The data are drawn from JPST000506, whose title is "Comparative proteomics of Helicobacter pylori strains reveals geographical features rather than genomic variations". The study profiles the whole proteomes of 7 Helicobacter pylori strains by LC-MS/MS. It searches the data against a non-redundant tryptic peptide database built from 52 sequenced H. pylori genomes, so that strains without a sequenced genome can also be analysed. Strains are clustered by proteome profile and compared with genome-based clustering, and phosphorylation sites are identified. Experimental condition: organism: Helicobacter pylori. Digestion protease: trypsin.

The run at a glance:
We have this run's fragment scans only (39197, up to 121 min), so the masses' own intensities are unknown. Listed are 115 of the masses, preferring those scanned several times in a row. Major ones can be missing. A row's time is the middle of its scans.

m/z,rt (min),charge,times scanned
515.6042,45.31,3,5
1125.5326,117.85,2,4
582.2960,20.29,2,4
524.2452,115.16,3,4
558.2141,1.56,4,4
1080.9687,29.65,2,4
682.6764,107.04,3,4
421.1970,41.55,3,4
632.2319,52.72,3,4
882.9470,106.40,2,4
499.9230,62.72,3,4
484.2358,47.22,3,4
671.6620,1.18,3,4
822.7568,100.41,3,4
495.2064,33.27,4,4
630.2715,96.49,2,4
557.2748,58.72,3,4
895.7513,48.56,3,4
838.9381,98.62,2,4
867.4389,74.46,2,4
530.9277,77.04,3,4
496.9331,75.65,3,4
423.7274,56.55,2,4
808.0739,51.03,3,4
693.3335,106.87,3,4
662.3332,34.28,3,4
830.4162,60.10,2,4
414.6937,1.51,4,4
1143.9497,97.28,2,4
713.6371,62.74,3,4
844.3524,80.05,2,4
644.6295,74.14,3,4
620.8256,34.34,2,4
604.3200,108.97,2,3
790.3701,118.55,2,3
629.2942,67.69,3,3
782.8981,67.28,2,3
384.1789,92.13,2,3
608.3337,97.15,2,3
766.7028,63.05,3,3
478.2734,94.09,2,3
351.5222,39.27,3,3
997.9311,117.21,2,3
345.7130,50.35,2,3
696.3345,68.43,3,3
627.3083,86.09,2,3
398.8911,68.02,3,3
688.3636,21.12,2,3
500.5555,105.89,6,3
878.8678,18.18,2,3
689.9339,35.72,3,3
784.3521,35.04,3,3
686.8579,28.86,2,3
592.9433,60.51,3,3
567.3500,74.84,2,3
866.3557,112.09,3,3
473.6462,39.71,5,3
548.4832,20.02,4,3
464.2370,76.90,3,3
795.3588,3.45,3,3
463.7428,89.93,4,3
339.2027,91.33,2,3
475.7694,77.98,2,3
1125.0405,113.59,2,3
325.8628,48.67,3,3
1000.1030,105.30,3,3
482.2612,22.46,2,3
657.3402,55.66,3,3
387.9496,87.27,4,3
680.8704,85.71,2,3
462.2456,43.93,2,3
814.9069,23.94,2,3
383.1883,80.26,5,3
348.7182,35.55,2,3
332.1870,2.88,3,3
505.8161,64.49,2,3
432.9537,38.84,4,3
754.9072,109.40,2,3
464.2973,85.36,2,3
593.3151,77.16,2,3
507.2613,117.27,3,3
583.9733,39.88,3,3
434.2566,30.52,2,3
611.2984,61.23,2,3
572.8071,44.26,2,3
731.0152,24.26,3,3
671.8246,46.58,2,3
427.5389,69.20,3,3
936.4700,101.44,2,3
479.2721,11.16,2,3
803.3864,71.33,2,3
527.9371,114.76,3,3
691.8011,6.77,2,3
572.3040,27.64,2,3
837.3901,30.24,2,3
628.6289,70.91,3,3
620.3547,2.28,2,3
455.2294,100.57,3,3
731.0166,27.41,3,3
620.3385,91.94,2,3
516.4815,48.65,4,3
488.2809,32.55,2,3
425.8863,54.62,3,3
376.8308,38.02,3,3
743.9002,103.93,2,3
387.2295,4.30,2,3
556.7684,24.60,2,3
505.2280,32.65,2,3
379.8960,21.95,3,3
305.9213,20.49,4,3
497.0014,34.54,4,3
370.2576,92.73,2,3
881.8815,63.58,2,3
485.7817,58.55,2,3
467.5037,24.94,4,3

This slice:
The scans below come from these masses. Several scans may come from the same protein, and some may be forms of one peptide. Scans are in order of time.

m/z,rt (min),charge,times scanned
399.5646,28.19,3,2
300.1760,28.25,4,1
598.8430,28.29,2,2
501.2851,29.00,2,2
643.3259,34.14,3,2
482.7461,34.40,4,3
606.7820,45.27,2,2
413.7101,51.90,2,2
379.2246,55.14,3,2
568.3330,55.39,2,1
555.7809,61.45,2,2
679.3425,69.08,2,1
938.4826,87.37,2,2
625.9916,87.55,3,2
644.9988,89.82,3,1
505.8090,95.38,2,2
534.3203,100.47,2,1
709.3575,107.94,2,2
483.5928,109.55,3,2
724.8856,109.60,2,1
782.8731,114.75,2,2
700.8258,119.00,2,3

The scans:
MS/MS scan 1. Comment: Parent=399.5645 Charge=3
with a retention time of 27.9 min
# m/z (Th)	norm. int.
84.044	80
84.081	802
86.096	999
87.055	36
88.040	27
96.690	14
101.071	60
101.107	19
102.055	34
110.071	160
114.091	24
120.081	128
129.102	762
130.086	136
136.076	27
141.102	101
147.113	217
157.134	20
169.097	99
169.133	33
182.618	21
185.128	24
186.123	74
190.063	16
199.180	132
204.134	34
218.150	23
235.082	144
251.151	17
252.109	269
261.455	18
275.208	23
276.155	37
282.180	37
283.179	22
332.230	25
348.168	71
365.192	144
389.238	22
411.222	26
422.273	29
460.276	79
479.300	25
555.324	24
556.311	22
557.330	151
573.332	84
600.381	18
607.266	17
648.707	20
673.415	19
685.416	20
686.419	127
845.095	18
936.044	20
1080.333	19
Matched peaks: 147.113 (y1), 276.155 (y2), 389.238 (y3), 460.276 (y4), 557.330 (y5), 685.416 (y6), 252.109 (b2), 365.192 (b3), 129.102 (y1-18), 130.086 (y1-17), 235.082 (b2-17), 348.168 (b3-17), 87.055 (a1), 141.102 (int PA-28), 157.134 (int AL-28), 169.097 (int PA), 185.128 (int AL), 251.151 (int HI), 282.180 (int PAL), 411.222 (int PALE), 84.044 (Imm-E-18), 84.081 (Imm-K-17), 86.096 (Imm-L/I), 101.107 (Imm-K), 102.055 (Imm-E), 110.071 (Imm-H), 120.081 (Imm-F)
Candidate sequences:
  NHIFKPALEK: 99%
From: a variant or close relative of Phosphoribosylamine--glycine ligase (purD, O25817)

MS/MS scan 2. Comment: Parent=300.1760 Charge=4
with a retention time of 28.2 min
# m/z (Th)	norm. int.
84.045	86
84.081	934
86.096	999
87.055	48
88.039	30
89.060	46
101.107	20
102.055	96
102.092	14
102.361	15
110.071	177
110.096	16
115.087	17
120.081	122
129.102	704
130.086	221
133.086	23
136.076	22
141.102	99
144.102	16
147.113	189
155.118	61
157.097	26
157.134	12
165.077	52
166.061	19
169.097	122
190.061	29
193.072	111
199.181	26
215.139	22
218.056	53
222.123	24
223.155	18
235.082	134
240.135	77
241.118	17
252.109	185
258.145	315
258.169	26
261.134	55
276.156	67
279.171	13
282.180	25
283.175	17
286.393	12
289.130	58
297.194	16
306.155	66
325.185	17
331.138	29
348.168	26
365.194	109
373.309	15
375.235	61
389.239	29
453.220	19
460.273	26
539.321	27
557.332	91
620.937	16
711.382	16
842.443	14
Matched peaks: 147.113 (y1), 276.156 (y2), 389.239 (y3), 460.273 (y4), 557.332 (y5), 279.171 (y5(2+)), 252.109 (b2), 365.194 (b3), 129.102 (y1-18), 130.086 (y1-17), 258.145 (y2-18), 539.321 (y5-18), 235.082 (b2-17), 348.168 (b3-17), 87.055 (a1), 141.102 (int PA-28), 169.097 (int PA), 282.180 (int PAL), 297.194 (int KPA), 84.045 (Imm-E-18), 84.081 (Imm-K-17), 86.096 (Imm-L/I), 101.107 (Imm-K), 102.055 (Imm-E), 110.071 (Imm-H), 120.081 (Imm-F)
Candidate sequences:
  NHIFKPALEK as its M+1 isotope: 99%
From: a variant or close relative of Phosphoribosylamine--glycine ligase (purD, O25817)

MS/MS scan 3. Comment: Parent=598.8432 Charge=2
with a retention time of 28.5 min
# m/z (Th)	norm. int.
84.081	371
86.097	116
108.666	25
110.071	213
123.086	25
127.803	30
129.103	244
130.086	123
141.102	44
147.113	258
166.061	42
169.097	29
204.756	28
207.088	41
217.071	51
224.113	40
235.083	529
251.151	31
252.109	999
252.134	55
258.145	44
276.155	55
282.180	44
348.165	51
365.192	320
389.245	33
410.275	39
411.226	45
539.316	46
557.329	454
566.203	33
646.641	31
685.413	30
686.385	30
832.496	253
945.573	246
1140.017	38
Same neutral mass as scan 1, at another charge. Recurring here: scan 1's b2, b3, y1, y2, y3, y5 and y6.
Matched peaks: 147.113 (y1), 276.155 (y2), 389.245 (y3), 557.329 (y5), 685.413 (y6), 832.496 (y7), 945.573 (y8), 252.109 (b2), 365.192 (b3), 129.103 (y1-18), 130.086 (y1-17), 258.145 (y2-18), 539.316 (y5-18), 235.083 (b2-17), 348.165 (b3-17), 224.113 (a2), 141.102 (int PA-28), 169.097 (int PA), 251.151 (int HI), 282.180 (int PAL), 410.275 (int KPAL), 411.226 (int PALE), 84.081 (Imm-K-17), 86.097 (Imm-L/I), 110.071 (Imm-H)
Candidate sequences:
  NHIFKPALEK: 99%
From: a variant or close relative of Phosphoribosylamine--glycine ligase (purD, O25817)

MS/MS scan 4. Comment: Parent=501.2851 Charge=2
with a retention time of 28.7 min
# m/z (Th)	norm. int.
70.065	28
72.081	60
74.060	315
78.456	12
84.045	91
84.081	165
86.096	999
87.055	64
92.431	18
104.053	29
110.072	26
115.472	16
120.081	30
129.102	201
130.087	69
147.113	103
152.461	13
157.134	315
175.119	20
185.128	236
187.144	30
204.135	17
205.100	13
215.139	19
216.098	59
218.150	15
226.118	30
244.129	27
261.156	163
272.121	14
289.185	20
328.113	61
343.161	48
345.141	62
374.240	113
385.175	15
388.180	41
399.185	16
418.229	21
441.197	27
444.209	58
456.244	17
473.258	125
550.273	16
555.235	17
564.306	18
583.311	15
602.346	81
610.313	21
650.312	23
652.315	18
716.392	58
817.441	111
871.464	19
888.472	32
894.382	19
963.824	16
Matched peaks: 147.113 (y1), 261.156 (y2), 374.240 (y3), 602.346 (y5), 716.392 (y6), 817.441 (y7), 888.472 (y8), 185.128 (b2), 129.102 (y1-18), 130.087 (y1-17), 244.129 (y2-17), 610.313 (b6-18), 157.134 (a2), 216.098 (int TN), 343.161 (int NEV), 345.141 (int TNE), 444.209 (int TNEV), 456.244 (int NEVI), 72.081 (Imm-V), 74.060 (Imm-T), 84.045 (Imm-E-18), 84.081 (Imm-K-17), 86.096 (Imm-L/I), 87.055 (Imm-N)
Candidate sequences:
  LATNEVINK: 99%
From: Large ribosomal subunit protein bL9 (rplI, A0AB74KPF0)

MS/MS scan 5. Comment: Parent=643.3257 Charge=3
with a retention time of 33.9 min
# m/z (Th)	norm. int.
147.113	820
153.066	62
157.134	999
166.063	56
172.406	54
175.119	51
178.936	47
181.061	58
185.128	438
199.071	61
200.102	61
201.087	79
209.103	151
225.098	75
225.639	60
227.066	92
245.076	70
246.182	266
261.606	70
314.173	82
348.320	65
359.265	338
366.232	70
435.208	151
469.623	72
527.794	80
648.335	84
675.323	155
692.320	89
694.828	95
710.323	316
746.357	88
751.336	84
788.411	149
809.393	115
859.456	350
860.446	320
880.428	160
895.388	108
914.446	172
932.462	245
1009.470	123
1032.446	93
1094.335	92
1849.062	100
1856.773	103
Matched peaks: 147.113 (y1), 246.182 (y2), 359.265 (y3), 788.411 (y7), 859.456 (y8), 185.128 (b2), 314.173 (b3), 675.323 (b6), 746.357 (b7), 932.462 (b9), 914.446 (b9-18), 157.134 (a2), 201.087 (int AE), 209.103 (int HA), 225.098 (int SH)
Candidate sequences:
  ALESHHASVHAEANDLVK: 99%
From: Hemolysin (F7218_05725, A0A1Q2RUL0)

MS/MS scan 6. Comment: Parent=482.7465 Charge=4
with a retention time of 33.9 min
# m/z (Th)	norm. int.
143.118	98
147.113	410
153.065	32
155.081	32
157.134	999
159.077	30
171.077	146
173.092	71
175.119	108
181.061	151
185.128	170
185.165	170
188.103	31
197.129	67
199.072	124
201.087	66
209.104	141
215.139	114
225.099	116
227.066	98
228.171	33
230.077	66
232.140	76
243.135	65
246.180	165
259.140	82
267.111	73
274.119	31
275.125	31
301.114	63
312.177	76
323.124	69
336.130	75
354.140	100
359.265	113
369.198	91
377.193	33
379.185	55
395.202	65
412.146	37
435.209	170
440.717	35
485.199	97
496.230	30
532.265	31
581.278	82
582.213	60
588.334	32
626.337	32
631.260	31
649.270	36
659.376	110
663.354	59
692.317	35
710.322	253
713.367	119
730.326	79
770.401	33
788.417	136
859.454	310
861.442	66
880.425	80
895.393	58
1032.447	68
Same neutral mass as scan 5, in a different charge state and at about the same time. Recurring here: that scan's b2, y1, y2, y3, y7 and y8.
Matched peaks: 147.113 (y1), 246.180 (y2), 359.265 (y3), 588.334 (y5), 659.376 (y6), 788.417 (y7), 859.454 (y8), 185.128 (b2), 228.171 (y2-18), 770.401 (y7-18), 157.134 (a2), 301.114 (int AND), 336.130 (int ESH-18), 354.140 (int ESH), 395.202 (int HASV)
Candidate sequences:
  ALESHHASVHAEANDLVK: 90%
From: Hemolysin (F7218_05725, A0A1Q2RUL0)

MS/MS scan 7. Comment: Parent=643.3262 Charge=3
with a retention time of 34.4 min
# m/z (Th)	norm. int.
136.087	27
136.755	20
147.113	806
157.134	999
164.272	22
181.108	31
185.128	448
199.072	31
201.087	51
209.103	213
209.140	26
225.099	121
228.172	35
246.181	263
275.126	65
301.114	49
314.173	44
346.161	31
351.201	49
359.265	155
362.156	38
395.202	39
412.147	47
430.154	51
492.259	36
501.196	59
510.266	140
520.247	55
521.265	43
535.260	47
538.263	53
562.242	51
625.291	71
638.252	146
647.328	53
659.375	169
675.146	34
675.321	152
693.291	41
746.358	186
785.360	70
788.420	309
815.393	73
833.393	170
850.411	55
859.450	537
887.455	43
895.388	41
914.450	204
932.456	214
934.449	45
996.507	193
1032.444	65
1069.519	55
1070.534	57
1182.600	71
Same neutral mass as scan 6, in a different charge state. Recurring here: that scan's b2, y1, y2, y3, y6, y7 and y8.
Matched peaks: 147.113 (y1), 246.181 (y2), 359.265 (y3), 659.375 (y6), 788.420 (y7), 859.450 (y8), 996.507 (y9), 1182.600 (y11), 185.128 (b2), 314.173 (b3), 538.263 (b5), 675.321 (b6), 746.358 (b7), 833.393 (b8), 932.456 (b9), 1069.519 (b10), 535.260 (b10(2+)), 785.360 (b15(2+)), 228.172 (y2-18), 520.247 (b5-18), 815.393 (b8-18), 914.450 (b9-18), 157.134 (a2), 510.266 (a5), 647.328 (a6), 181.108 (int HA-28), 201.087 (int AE), 209.103 (int HA), 225.099 (int SH), 275.126 (int HH), 301.114 (int AND), 346.161 (int HHA), 362.156 (int SHH), 395.202 (int HASV), 430.154 (int EAND)
Candidate sequences:
  ALESHHASVHAEANDLVK: 99%
From: Hemolysin (F7218_05725, A0A1Q2RUL0)

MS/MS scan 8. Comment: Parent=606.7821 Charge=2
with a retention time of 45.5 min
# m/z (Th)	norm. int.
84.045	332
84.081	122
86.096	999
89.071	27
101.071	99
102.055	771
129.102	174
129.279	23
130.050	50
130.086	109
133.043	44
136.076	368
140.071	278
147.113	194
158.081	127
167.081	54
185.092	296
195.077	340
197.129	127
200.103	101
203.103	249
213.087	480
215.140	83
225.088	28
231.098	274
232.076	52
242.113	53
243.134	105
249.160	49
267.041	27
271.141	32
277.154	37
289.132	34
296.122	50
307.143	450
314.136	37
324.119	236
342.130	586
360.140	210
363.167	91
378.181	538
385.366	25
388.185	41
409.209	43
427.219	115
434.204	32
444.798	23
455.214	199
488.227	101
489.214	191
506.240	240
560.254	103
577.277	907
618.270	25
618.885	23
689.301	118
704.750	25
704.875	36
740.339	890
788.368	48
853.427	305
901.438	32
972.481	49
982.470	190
Matched peaks: 147.113 (y1), 307.143 (y2), 378.181 (y3), 506.240 (y4), 577.277 (y5), 740.339 (y6), 853.427 (y7), 427.219 (y7(2+)), 982.470 (y8), 231.098 (b2), 360.140 (b3), 129.102 (y1-18), 130.086 (y1-17), 289.132 (y2-18), 488.227 (y4-18), 489.214 (y4-17), 560.254 (y5-17), 213.087 (b2-18), 342.130 (b3-18), 455.214 (b4-18), 102.055 (a1), 203.103 (a2), 200.103 (int AQ), 215.140 (int EL-28), 232.076 (int AC(+57.02)), 243.134 (int EL), 249.160 (int LY-28), 271.141 (int AQA), 277.154 (int LY), 363.167 (int YAQ), 434.204 (int YAQA), 84.045 (Imm-E-18), 84.081 (Imm-K-17), 86.096 (Imm-L/I), 101.071 (Imm-Q), 133.043 (Imm-C(cam)), 136.076 (Imm-Y)
Candidate sequences:
  ETELYAQAC(+57.02)K: 99%
From: a variant or close relative of Formamidase (amiF, O25836)

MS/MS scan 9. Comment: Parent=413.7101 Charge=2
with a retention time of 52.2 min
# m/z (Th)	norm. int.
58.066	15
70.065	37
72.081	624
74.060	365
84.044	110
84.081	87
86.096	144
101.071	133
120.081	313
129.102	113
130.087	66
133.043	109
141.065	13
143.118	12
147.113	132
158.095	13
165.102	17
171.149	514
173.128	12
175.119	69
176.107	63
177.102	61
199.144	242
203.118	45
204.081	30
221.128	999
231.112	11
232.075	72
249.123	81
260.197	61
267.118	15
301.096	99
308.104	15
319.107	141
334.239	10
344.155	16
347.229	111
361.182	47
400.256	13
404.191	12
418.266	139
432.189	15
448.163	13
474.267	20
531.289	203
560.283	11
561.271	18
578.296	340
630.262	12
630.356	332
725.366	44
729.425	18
Matched peaks: 147.113 (y1), 260.197 (y2), 347.229 (y3), 418.266 (y4), 578.296 (y5), 725.366 (y6), 249.123 (b2), 129.102 (y1-18), 130.087 (y1-17), 400.256 (y4-18), 560.283 (y5-18), 561.271 (y5-17), 231.112 (b2-18), 74.060 (a1), 221.128 (a2), 204.081 (int C(+57.02)A-28), 232.075 (int C(+57.02)A), 301.096 (int C(+57.02)AS-18), 308.104 (int FC(+57.02)), 319.107 (int C(+57.02)AS), 432.189 (int C(+57.02)ASL), 84.081 (Imm-K-17), 86.096 (Imm-L/I), 120.081 (Imm-F), 133.043 (Imm-C(cam))
Candidate sequences:
  TFC(+57.02)ASLK: 99%
From: Hemolysin (F7218_05725, A0A1Q2RUL0)

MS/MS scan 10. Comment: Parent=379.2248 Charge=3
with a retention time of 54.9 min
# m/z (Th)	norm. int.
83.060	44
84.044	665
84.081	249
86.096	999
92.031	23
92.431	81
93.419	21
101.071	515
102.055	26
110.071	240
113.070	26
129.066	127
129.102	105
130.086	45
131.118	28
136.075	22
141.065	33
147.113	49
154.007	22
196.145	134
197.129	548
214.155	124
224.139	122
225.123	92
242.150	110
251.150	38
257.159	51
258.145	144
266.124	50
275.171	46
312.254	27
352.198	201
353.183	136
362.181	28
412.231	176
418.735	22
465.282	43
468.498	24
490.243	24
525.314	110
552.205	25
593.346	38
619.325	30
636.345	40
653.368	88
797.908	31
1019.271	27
Matched peaks: 147.113 (y1), 275.171 (y2), 412.231 (y3), 525.314 (y4), 653.368 (y5), 242.150 (b2), 129.102 (y1-18), 130.086 (y1-17), 257.159 (y2-18), 258.145 (y2-17), 636.345 (y5-17), 224.139 (b2-18), 225.123 (b2-17), 352.198 (b3-18), 353.183 (b3-17), 465.282 (b4-18), 593.346 (b5-18), 101.071 (a1), 214.155 (a2), 251.150 (int IH), 266.124 (int HQ), 84.044 (Imm-Q-17), 84.081 (Imm-K-17), 86.096 (Imm-L/I), 110.071 (Imm-H)
Candidate sequences:
  QLQLQIHQK: 99%
From: Hemolysin (F7218_05725, A0A1Q2RUL0)

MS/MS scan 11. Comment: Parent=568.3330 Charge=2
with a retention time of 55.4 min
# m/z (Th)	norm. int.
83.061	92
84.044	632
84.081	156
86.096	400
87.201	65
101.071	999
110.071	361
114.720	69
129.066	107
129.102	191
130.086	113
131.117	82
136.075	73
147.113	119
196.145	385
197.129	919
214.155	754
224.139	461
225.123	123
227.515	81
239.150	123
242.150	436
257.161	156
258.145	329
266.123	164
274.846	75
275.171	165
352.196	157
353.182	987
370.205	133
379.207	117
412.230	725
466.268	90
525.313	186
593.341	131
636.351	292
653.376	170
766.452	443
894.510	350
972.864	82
Same neutral mass as scan 10, in a different charge state and at about the same time. Shared peaks include scan 10's b2, y1, y2, y3, y4 and y5.
Matched peaks: 147.113 (y1), 275.171 (y2), 412.230 (y3), 525.313 (y4), 653.376 (y5), 766.452 (y6), 894.510 (y7), 242.150 (b2), 370.205 (b3), 129.102 (y1-18), 130.086 (y1-17), 257.161 (y2-18), 258.145 (y2-17), 636.351 (y5-17), 224.139 (b2-18), 225.123 (b2-17), 352.196 (b3-18), 353.182 (b3-17), 466.268 (b4-17), 593.341 (b5-18), 101.071 (a1), 214.155 (a2), 266.123 (int HQ), 379.207 (int QIH), 84.044 (Imm-Q-17), 84.081 (Imm-K-17), 86.096 (Imm-L/I), 110.071 (Imm-H)
Candidate sequences:
  QLQLQIHQK: 99%
From: Hemolysin (F7218_05725, A0A1Q2RUL0)

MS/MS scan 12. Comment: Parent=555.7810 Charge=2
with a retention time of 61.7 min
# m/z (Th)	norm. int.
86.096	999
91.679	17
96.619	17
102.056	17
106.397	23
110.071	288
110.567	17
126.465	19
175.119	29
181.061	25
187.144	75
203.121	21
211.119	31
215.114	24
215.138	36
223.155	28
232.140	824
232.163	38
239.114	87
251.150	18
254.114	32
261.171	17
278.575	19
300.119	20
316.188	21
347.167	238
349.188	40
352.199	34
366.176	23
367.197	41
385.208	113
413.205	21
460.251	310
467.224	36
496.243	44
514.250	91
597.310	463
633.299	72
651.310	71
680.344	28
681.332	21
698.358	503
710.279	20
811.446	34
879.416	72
Matched peaks: 175.119 (y1), 232.140 (y2), 347.167 (y3), 460.251 (y4), 597.310 (y5), 698.358 (y6), 811.446 (y7), 300.119 (b3), 413.205 (b4), 514.250 (b5), 651.310 (b6), 879.416 (b8), 215.114 (y2-17), 680.344 (y6-18), 681.332 (y6-17), 181.061 (b2-18), 496.243 (b5-18), 633.299 (b6-18), 385.208 (a4), 187.144 (int TI-28), 211.119 (int TH-28), 215.138 (int TI), 223.155 (int HI-28), 239.114 (int TH), 251.150 (int HI), 316.188 (int TIT), 352.199 (int ITH), 366.176 (int HID), 467.224 (int THID), 86.096 (Imm-L/I), 110.071 (Imm-H)
Candidate sequences:
  (-17.03)-QSTITHIDGR: 99%
From: Large ribosomal subunit protein uL18 (rplR, P56043)

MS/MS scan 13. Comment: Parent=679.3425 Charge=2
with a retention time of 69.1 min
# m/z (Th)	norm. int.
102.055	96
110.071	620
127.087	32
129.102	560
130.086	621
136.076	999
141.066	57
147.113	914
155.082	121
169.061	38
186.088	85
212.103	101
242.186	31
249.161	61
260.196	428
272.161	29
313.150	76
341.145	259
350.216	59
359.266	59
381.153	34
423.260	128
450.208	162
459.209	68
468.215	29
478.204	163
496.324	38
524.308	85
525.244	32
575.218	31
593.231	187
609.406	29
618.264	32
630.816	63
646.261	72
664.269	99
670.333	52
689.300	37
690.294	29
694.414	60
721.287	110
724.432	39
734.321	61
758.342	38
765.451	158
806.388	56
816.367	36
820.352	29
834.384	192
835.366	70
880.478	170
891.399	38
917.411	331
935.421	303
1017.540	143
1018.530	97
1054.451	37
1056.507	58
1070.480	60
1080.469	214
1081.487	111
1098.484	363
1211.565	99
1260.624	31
Matched peaks: 147.113 (y1), 260.196 (y2), 423.260 (y3), 524.308 (y4), 694.414 (y6), 765.451 (y7), 880.478 (y8), 1017.540 (y9), 1260.624 (y12), 630.816 (y12(2+)), 155.082 (b2), 212.103 (b3), 341.145 (b4), 478.204 (b5), 593.231 (b6), 664.269 (b7), 721.287 (b8), 935.421 (b10), 468.215 (b10(2+)), 1098.484 (b11), 1211.565 (b12), 129.102 (y1-18), 130.086 (y1-17), 242.186 (y2-18), 575.218 (b6-18), 646.261 (b7-18), 816.367 (b9-18), 917.411 (b10-18), 459.209 (b10-18(2+)), 1080.469 (b11-18), 127.087 (a2), 313.150 (a4), 450.208 (a5), 670.333 (precursor-18(2+)), 272.161 (int GLT), 381.153 (int GGEH), 102.055 (Imm-E), 110.071 (Imm-H), 136.076 (Imm-Y)
Candidate sequences:
  PGGEHDAGLTYIK: 99%
From: Formamidase (amiF, O25836)

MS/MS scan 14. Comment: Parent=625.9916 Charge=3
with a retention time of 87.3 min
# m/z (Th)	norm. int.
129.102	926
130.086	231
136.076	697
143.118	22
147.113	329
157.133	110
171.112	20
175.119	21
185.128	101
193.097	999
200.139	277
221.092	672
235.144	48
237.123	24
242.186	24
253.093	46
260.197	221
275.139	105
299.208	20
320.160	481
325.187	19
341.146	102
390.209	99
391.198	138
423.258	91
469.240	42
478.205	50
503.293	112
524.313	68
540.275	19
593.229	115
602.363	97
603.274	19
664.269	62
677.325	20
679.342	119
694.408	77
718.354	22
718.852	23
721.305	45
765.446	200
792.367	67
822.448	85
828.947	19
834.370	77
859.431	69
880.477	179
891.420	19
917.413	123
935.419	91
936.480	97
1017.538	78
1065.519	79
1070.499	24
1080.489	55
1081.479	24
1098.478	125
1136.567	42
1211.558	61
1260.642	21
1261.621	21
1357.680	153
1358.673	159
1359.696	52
Against scan 13, this peptide measures about 518.28 Da heavier. Recurring here: that scan's y1, y2, y3, y4, y6, y7, y8 and y9. Shifted by that mass: scan 13's b4 to 859.431 (b9 here).
Matched peaks: 147.113 (y1), 260.197 (y2), 423.258 (y3), 524.313 (y4), 694.408 (y6), 765.446 (y7), 880.477 (y8), 1017.538 (y9), 1357.680 (y13), 679.342 (y13(2+)), 221.092 (b2), 320.160 (b3), 391.198 (b4), 859.431 (b9), 129.102 (y1-18), 130.086 (y1-17), 242.186 (y2-18), 718.354 (b15-18(2+)), 193.097 (a2), 143.118 (int VA-28), 171.112 (int VA), 200.139 (int AK), 253.093 (int HD), 299.208 (int VAK), 341.146 (int PGGE), 478.205 (int PGGEH), 593.229 (int PGGEHD), 136.076 (Imm-Y), 718.852 (b15-18(2+)+i), 1358.673 (y13+i)
Candidate sequences:
  GYVAKPGGEHDAGLTYIK: 99%
From: Formamidase (amiF, O25836)
Likely co-fragmented peptide: LAENGYVISQR (2+), giving 175.119 (y1), 185.128 (b2), 390.209 (y3), 503.293 (y4), 602.363 (y5), 822.448 (y7), 1136.567 (y10)

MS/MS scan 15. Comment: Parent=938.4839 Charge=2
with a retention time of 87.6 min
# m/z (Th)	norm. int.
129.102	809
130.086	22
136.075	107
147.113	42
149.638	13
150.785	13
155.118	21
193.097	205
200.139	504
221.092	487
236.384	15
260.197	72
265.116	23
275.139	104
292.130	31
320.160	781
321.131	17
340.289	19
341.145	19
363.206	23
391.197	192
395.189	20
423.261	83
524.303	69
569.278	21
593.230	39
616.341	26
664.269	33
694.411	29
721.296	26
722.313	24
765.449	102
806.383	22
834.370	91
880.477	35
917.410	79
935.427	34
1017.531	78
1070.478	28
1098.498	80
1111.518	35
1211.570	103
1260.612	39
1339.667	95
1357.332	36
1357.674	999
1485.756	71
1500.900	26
The same neutral mass as scan 14, at another charge and at about the same time. The peaks in common include scan 14's y2, y3, y4, y6, y7, y8, y9 and y13.
Matched peaks: 147.113 (y1), 260.197 (y2), 423.261 (y3), 524.303 (y4), 694.411 (y6), 765.449 (y7), 880.477 (y8), 1017.531 (y9), 1260.612 (y12), 1357.674 (y13), 1485.756 (y14), 221.092 (b2), 320.160 (b3), 391.197 (b4), 616.341 (b6), 1111.518 (b11), 129.102 (y1-18), 130.086 (y1-17), 1339.667 (y13-18), 193.097 (a2), 200.139 (int AK), 265.116 (int TY), 341.145 (int PGGE), 593.230 (int PGGEHD), 136.075 (Imm-Y)
Candidate sequences:
  GYVAKPGGEHDAGLTYIK: 99%
From: Formamidase (amiF, O25836)

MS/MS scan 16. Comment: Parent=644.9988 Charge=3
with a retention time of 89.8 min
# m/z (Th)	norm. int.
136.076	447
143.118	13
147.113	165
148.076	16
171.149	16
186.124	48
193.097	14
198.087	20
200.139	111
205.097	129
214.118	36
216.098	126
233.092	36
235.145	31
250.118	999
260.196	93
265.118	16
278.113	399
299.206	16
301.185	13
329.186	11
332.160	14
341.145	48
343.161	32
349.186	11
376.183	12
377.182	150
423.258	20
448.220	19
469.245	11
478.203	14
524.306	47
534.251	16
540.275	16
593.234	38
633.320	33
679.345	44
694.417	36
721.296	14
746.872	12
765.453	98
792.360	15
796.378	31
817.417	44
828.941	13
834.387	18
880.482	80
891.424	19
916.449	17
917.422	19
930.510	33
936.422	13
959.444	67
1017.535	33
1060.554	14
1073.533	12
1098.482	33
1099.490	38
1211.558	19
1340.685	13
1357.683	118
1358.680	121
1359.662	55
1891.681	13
Relative to scan 15, the neutral mass is about 57.02 Da heavier. Shared peaks include that scan's y2, y3, y4, y6, y7, y8, y9 and y13. Shifted by that mass: that scan's b2 to 278.113, b3 to 377.182, b4 to 448.220.
Matched peaks: 147.113 (y1), 260.196 (y2), 423.258 (y3), 524.306 (y4), 694.417 (y6), 765.453 (y7), 880.482 (y8), 1017.535 (y9), 1357.683 (y13), 679.345 (y13(2+)), 278.113 (b2), 377.182 (b3), 448.220 (b4), 916.449 (b9), 746.872 (b15-18(2+)), 250.118 (a2), 349.186 (a3), 200.139 (int AK), 265.118 (int TY), 299.206 (int VAK), 341.145 (int PGGE), 478.203 (int PGGEH), 593.234 (int PGGEHD), 136.076 (Imm-Y), 1358.680 (y13+i)
Candidate sequences:
  (+57.02)-GYVAKPGGEHDAGLTYIK: 75%
  anything else: 25%
From: Formamidase (amiF, O25836), if the peptide is right

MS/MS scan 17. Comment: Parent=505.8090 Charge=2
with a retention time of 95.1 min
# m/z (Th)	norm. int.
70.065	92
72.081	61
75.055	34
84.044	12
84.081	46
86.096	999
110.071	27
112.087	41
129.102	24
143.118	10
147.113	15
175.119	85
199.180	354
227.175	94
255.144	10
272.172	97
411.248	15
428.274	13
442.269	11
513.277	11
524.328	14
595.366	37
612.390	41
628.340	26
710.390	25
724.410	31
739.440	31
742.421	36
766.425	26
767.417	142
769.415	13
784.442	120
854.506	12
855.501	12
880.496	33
Matched peaks: 175.119 (y1), 272.172 (y2), 428.274 (y3), 612.390 (y5), 784.442 (y7), 227.175 (b2), 739.440 (b7), 255.144 (y2-17), 411.248 (y3-17), 524.328 (y4-17), 595.366 (y5-17), 710.390 (y6-17), 766.425 (y7-18), 767.417 (y7-17), 880.496 (y8-17), 199.180 (a2), 70.065 (Imm-P), 86.096 (Imm-L/I), 112.087 (Imm-R-17)
Candidate sequences:
  LLGDALRPR: 99%
From: Large ribosomal subunit protein uL18 (rplR, P56043)

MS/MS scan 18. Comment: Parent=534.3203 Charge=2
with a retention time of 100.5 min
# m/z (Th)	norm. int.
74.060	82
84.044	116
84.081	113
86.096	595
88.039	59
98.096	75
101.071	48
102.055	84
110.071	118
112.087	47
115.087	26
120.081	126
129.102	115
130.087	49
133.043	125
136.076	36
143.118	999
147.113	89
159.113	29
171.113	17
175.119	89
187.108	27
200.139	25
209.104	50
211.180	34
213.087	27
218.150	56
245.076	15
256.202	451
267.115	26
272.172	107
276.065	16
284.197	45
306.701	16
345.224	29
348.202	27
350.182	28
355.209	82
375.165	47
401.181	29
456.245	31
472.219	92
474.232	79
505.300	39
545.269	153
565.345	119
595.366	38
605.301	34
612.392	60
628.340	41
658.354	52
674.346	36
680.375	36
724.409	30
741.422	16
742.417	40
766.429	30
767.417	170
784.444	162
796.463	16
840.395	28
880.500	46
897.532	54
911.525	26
Compared with scan 17, the neutral mass is about 57.02 Da heavier. Shared peaks include scan 17's y1, y2, y5 and y7. Moved by the same mass: that scan's b2 to 284.197, b7 to 796.463.
Matched peaks: 175.119 (y1), 272.172 (y2), 612.392 (y5), 306.701 (y5(2+)), 784.444 (y7), 897.532 (y8), 171.113 (b1), 284.197 (b2), 456.245 (b4), 796.463 (b7), 595.366 (y5-17), 355.209 (y6-18(2+)), 766.429 (y7-18), 767.417 (y7-17), 880.500 (y8-17), 143.118 (a1), 256.202 (a2), 86.096 (Imm-L/I), 88.039 (Imm-D), 112.087 (Imm-R-17)
Candidate sequences:
  (+57.02)-LLGDALRPR: 85%
  anything else: 15%
From: Large ribosomal subunit protein uL18 (rplR, P56043)

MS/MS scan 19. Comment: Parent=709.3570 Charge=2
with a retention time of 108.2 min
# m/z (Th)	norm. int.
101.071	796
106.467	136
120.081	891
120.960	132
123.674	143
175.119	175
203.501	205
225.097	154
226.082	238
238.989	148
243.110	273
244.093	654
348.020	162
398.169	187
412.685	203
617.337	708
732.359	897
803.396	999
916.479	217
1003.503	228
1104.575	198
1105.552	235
Matched peaks: 175.119 (y1), 617.337 (y5), 732.359 (y6), 803.396 (y7), 916.479 (y8), 1003.503 (y9), 1104.575 (y10), 243.110 (b2), 225.097 (b2-18), 226.082 (b2-17), 398.169 (b4-17), 101.071 (a1)
Candidate sequences:
  QNATSLADSLNQR: 99%
From: Hemolysin (F7218_05725, A0A1Q2RUL0)

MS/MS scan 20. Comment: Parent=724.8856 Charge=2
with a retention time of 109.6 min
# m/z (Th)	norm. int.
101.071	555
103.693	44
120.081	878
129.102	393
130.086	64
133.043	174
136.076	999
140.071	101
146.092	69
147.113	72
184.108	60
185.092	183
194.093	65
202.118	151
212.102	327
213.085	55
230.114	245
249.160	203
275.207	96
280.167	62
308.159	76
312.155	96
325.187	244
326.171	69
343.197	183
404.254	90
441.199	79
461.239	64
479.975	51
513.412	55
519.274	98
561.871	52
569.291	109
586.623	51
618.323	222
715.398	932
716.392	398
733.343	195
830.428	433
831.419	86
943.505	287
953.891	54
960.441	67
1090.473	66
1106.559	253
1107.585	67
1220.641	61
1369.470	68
Matched peaks: 147.113 (y1), 275.207 (y2), 404.254 (y3), 519.274 (y4), 715.398 (y6), 830.428 (y7), 943.505 (y8), 1106.559 (y9), 230.114 (b2), 343.197 (b3), 831.419 (b7), 129.102 (y1-18), 130.086 (y1-17), 212.102 (b2-18), 213.085 (b2-17), 325.187 (b3-18), 326.171 (b3-17), 101.071 (a1), 202.118 (a2), 312.155 (int DPV), 441.199 (int PVDE), 569.291 (int PVDEK), 136.076 (Imm-Y)
Candidate sequences:
  QTLYIDPVDEKK: 99%
From: Phosphoribosylamine--glycine ligase (purD, O25817)

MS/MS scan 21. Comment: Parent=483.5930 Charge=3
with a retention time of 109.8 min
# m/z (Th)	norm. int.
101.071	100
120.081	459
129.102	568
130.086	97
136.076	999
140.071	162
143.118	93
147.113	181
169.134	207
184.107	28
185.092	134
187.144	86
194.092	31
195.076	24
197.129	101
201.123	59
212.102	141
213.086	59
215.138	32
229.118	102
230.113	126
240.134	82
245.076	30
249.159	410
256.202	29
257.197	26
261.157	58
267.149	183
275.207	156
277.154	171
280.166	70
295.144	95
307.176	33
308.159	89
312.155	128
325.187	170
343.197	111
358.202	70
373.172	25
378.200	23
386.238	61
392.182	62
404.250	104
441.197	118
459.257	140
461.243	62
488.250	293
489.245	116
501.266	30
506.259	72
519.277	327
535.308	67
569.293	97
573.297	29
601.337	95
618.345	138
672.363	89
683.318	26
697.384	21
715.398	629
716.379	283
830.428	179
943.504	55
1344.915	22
The same neutral mass as scan 20, at another charge and at about the same time. The peaks in common include scan 20's b3, y1, y2, y3, y4, y6, y7 and y8.
Matched peaks: 147.113 (y1), 275.207 (y2), 404.250 (y3), 519.277 (y4), 618.345 (y5), 715.398 (y6), 358.202 (y6(2+)), 830.428 (y7), 943.504 (y8), 230.113 (b2), 343.197 (b3), 506.259 (b4), 129.102 (y1-18), 130.086 (y1-17), 257.197 (y2-18), 386.238 (y3-18), 501.266 (y4-18), 697.384 (y6-18), 212.102 (b2-18), 213.086 (b2-17), 325.187 (b3-18), 488.250 (b4-18), 601.337 (b5-18), 101.071 (a1), 169.134 (int PV-28), 187.144 (int TL-28), 197.129 (int PV), 201.123 (int ID-28), 215.138 (int TL), 229.118 (int ID), 245.076 (int DE), 249.159 (int LY-28), 277.154 (int LY), 312.155 (int DPV), 373.172 (int DEK), 378.200 (int TLY), 392.182 (int YID), 441.197 (int PVDE), 569.293 (int PVDEK), 136.076 (Imm-Y)
Candidate sequences:
  QTLYIDPVDEKK: 99%
From: Phosphoribosylamine--glycine ligase (purD, O25817)

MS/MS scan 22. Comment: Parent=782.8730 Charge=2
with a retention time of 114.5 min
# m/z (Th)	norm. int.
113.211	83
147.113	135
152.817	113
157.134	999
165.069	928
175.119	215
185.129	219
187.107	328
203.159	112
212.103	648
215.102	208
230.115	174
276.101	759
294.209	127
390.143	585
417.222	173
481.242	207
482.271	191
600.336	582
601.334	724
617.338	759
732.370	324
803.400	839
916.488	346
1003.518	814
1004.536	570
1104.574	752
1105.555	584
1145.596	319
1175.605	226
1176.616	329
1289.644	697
Relative to scan 19, this peptide measures about 147.03 Da heavier. Recurring here: scan 19's y1, y5, y6, y7, y8, y9 and y10. Shifted by that mass: that scan's b2 to 390.143 (b3 here).
Matched peaks: 175.119 (y1), 417.222 (y3), 617.338 (y5), 732.370 (y6), 803.400 (y7), 916.488 (y8), 1003.518 (y9), 1104.574 (y10), 1175.605 (y11), 1289.644 (y12), 276.101 (b2), 390.143 (b3), 212.103 (b2-64), 157.134 (int LA-28), 185.129 (int LA), 1176.616 (y11+i)
Candidate sequences:
  M(+15.99)QNATSLADSLNQR: 99%
From: Hemolysin (F7218_05725, A0A1Q2RUL0)

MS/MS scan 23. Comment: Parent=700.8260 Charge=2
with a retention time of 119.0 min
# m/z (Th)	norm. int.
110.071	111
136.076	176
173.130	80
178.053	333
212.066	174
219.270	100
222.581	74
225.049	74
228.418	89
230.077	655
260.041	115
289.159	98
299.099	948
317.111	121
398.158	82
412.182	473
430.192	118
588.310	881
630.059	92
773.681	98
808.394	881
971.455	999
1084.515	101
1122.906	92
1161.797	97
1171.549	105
Matched peaks: 289.159 (y3), 588.310 (y6), 808.394 (y8), 971.455 (y9), 230.077 (b2), 317.111 (b3), 430.192 (b4), 212.066 (b2-18), 299.099 (b3-18), 412.182 (b4-18), 136.076 (Imm-Y)
Candidate sequences:
  (+57.02)-DGSIYGYPTTGGR: 65%
  D(+57.02)GSIYGYPTTGGR: 10%
  anything else: 25%
From: Formamidase (amiF, O25836), if the peptide is right

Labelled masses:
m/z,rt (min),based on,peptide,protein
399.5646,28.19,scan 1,NHIFKPALEK,a variant or close relative of purD
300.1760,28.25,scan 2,NHIFKPALEK as its M+1 isotope,a variant or close relative of purD
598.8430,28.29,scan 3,NHIFKPALEK,a variant or close relative of purD
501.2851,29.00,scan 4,LATNEVINK,rplI
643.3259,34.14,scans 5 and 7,ALESHHASVHAEANDLVK,Hemolysin (A0A1Q2RUL0)
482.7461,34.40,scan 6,ALESHHASVHAEANDLVK,Hemolysin (A0A1Q2RUL0)
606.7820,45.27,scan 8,ETELYAQAC(+57.02)K,a variant or close relative of amiF
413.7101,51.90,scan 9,TFC(+57.02)ASLK,Hemolysin (A0A1Q2RUL0)
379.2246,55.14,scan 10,QLQLQIHQK,Hemolysin (A0A1Q2RUL0)
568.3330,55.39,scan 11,QLQLQIHQK,Hemolysin (A0A1Q2RUL0)
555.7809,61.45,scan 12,(-17.03)-QSTITHIDGR,rplR
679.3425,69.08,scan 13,PGGEHDAGLTYIK,amiF
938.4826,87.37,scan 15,GYVAKPGGEHDAGLTYIK,amiF
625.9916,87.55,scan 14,GYVAKPGGEHDAGLTYIK,amiF
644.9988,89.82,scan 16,(+57.02)-GYVAKPGGEHDAGLTYIK (uncertain),"amiF, if the peptide is right"
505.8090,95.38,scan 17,LLGDALRPR,rplR
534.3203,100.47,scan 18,(+57.02)-LLGDALRPR,rplR
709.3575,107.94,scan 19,QNATSLADSLNQR,Hemolysin (A0A1Q2RUL0)
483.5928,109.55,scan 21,QTLYIDPVDEKK,purD
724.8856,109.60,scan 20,QTLYIDPVDEKK,purD
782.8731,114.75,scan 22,M(+15.99)QNATSLADSLNQR,Hemolysin (A0A1Q2RUL0)
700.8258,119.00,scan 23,(+57.02)-DGSIYGYPTTGGR (uncertain),"amiF, if the peptide is right"

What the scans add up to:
- Scans 1, 2, 3, 20 and 21: 2 peptides of Phosphoribosylamine--glycine ligase (purD, O25817) or of its close relatives.
- Scans 5, 6, 7, 9, 10, 11, 19 and 22: 5 peptides of Hemolysin (F7218_05725, A0A1Q2RUL0). These scans cover residues 6-14, 115-121, 173-186 and 363-380 of its 433 residues.
- Scans 8, 13, 14 and 15: 3 peptides of Formamidase (amiF, O25836) or of its close relatives. Scans 16 and 23 may belong here too.
- Scans 12, 17 and 18: 2 peptides of Large ribosomal subunit protein uL18 (rplR, P56043). These scans cover residues 25-33 and 53-62 of its 119 residues.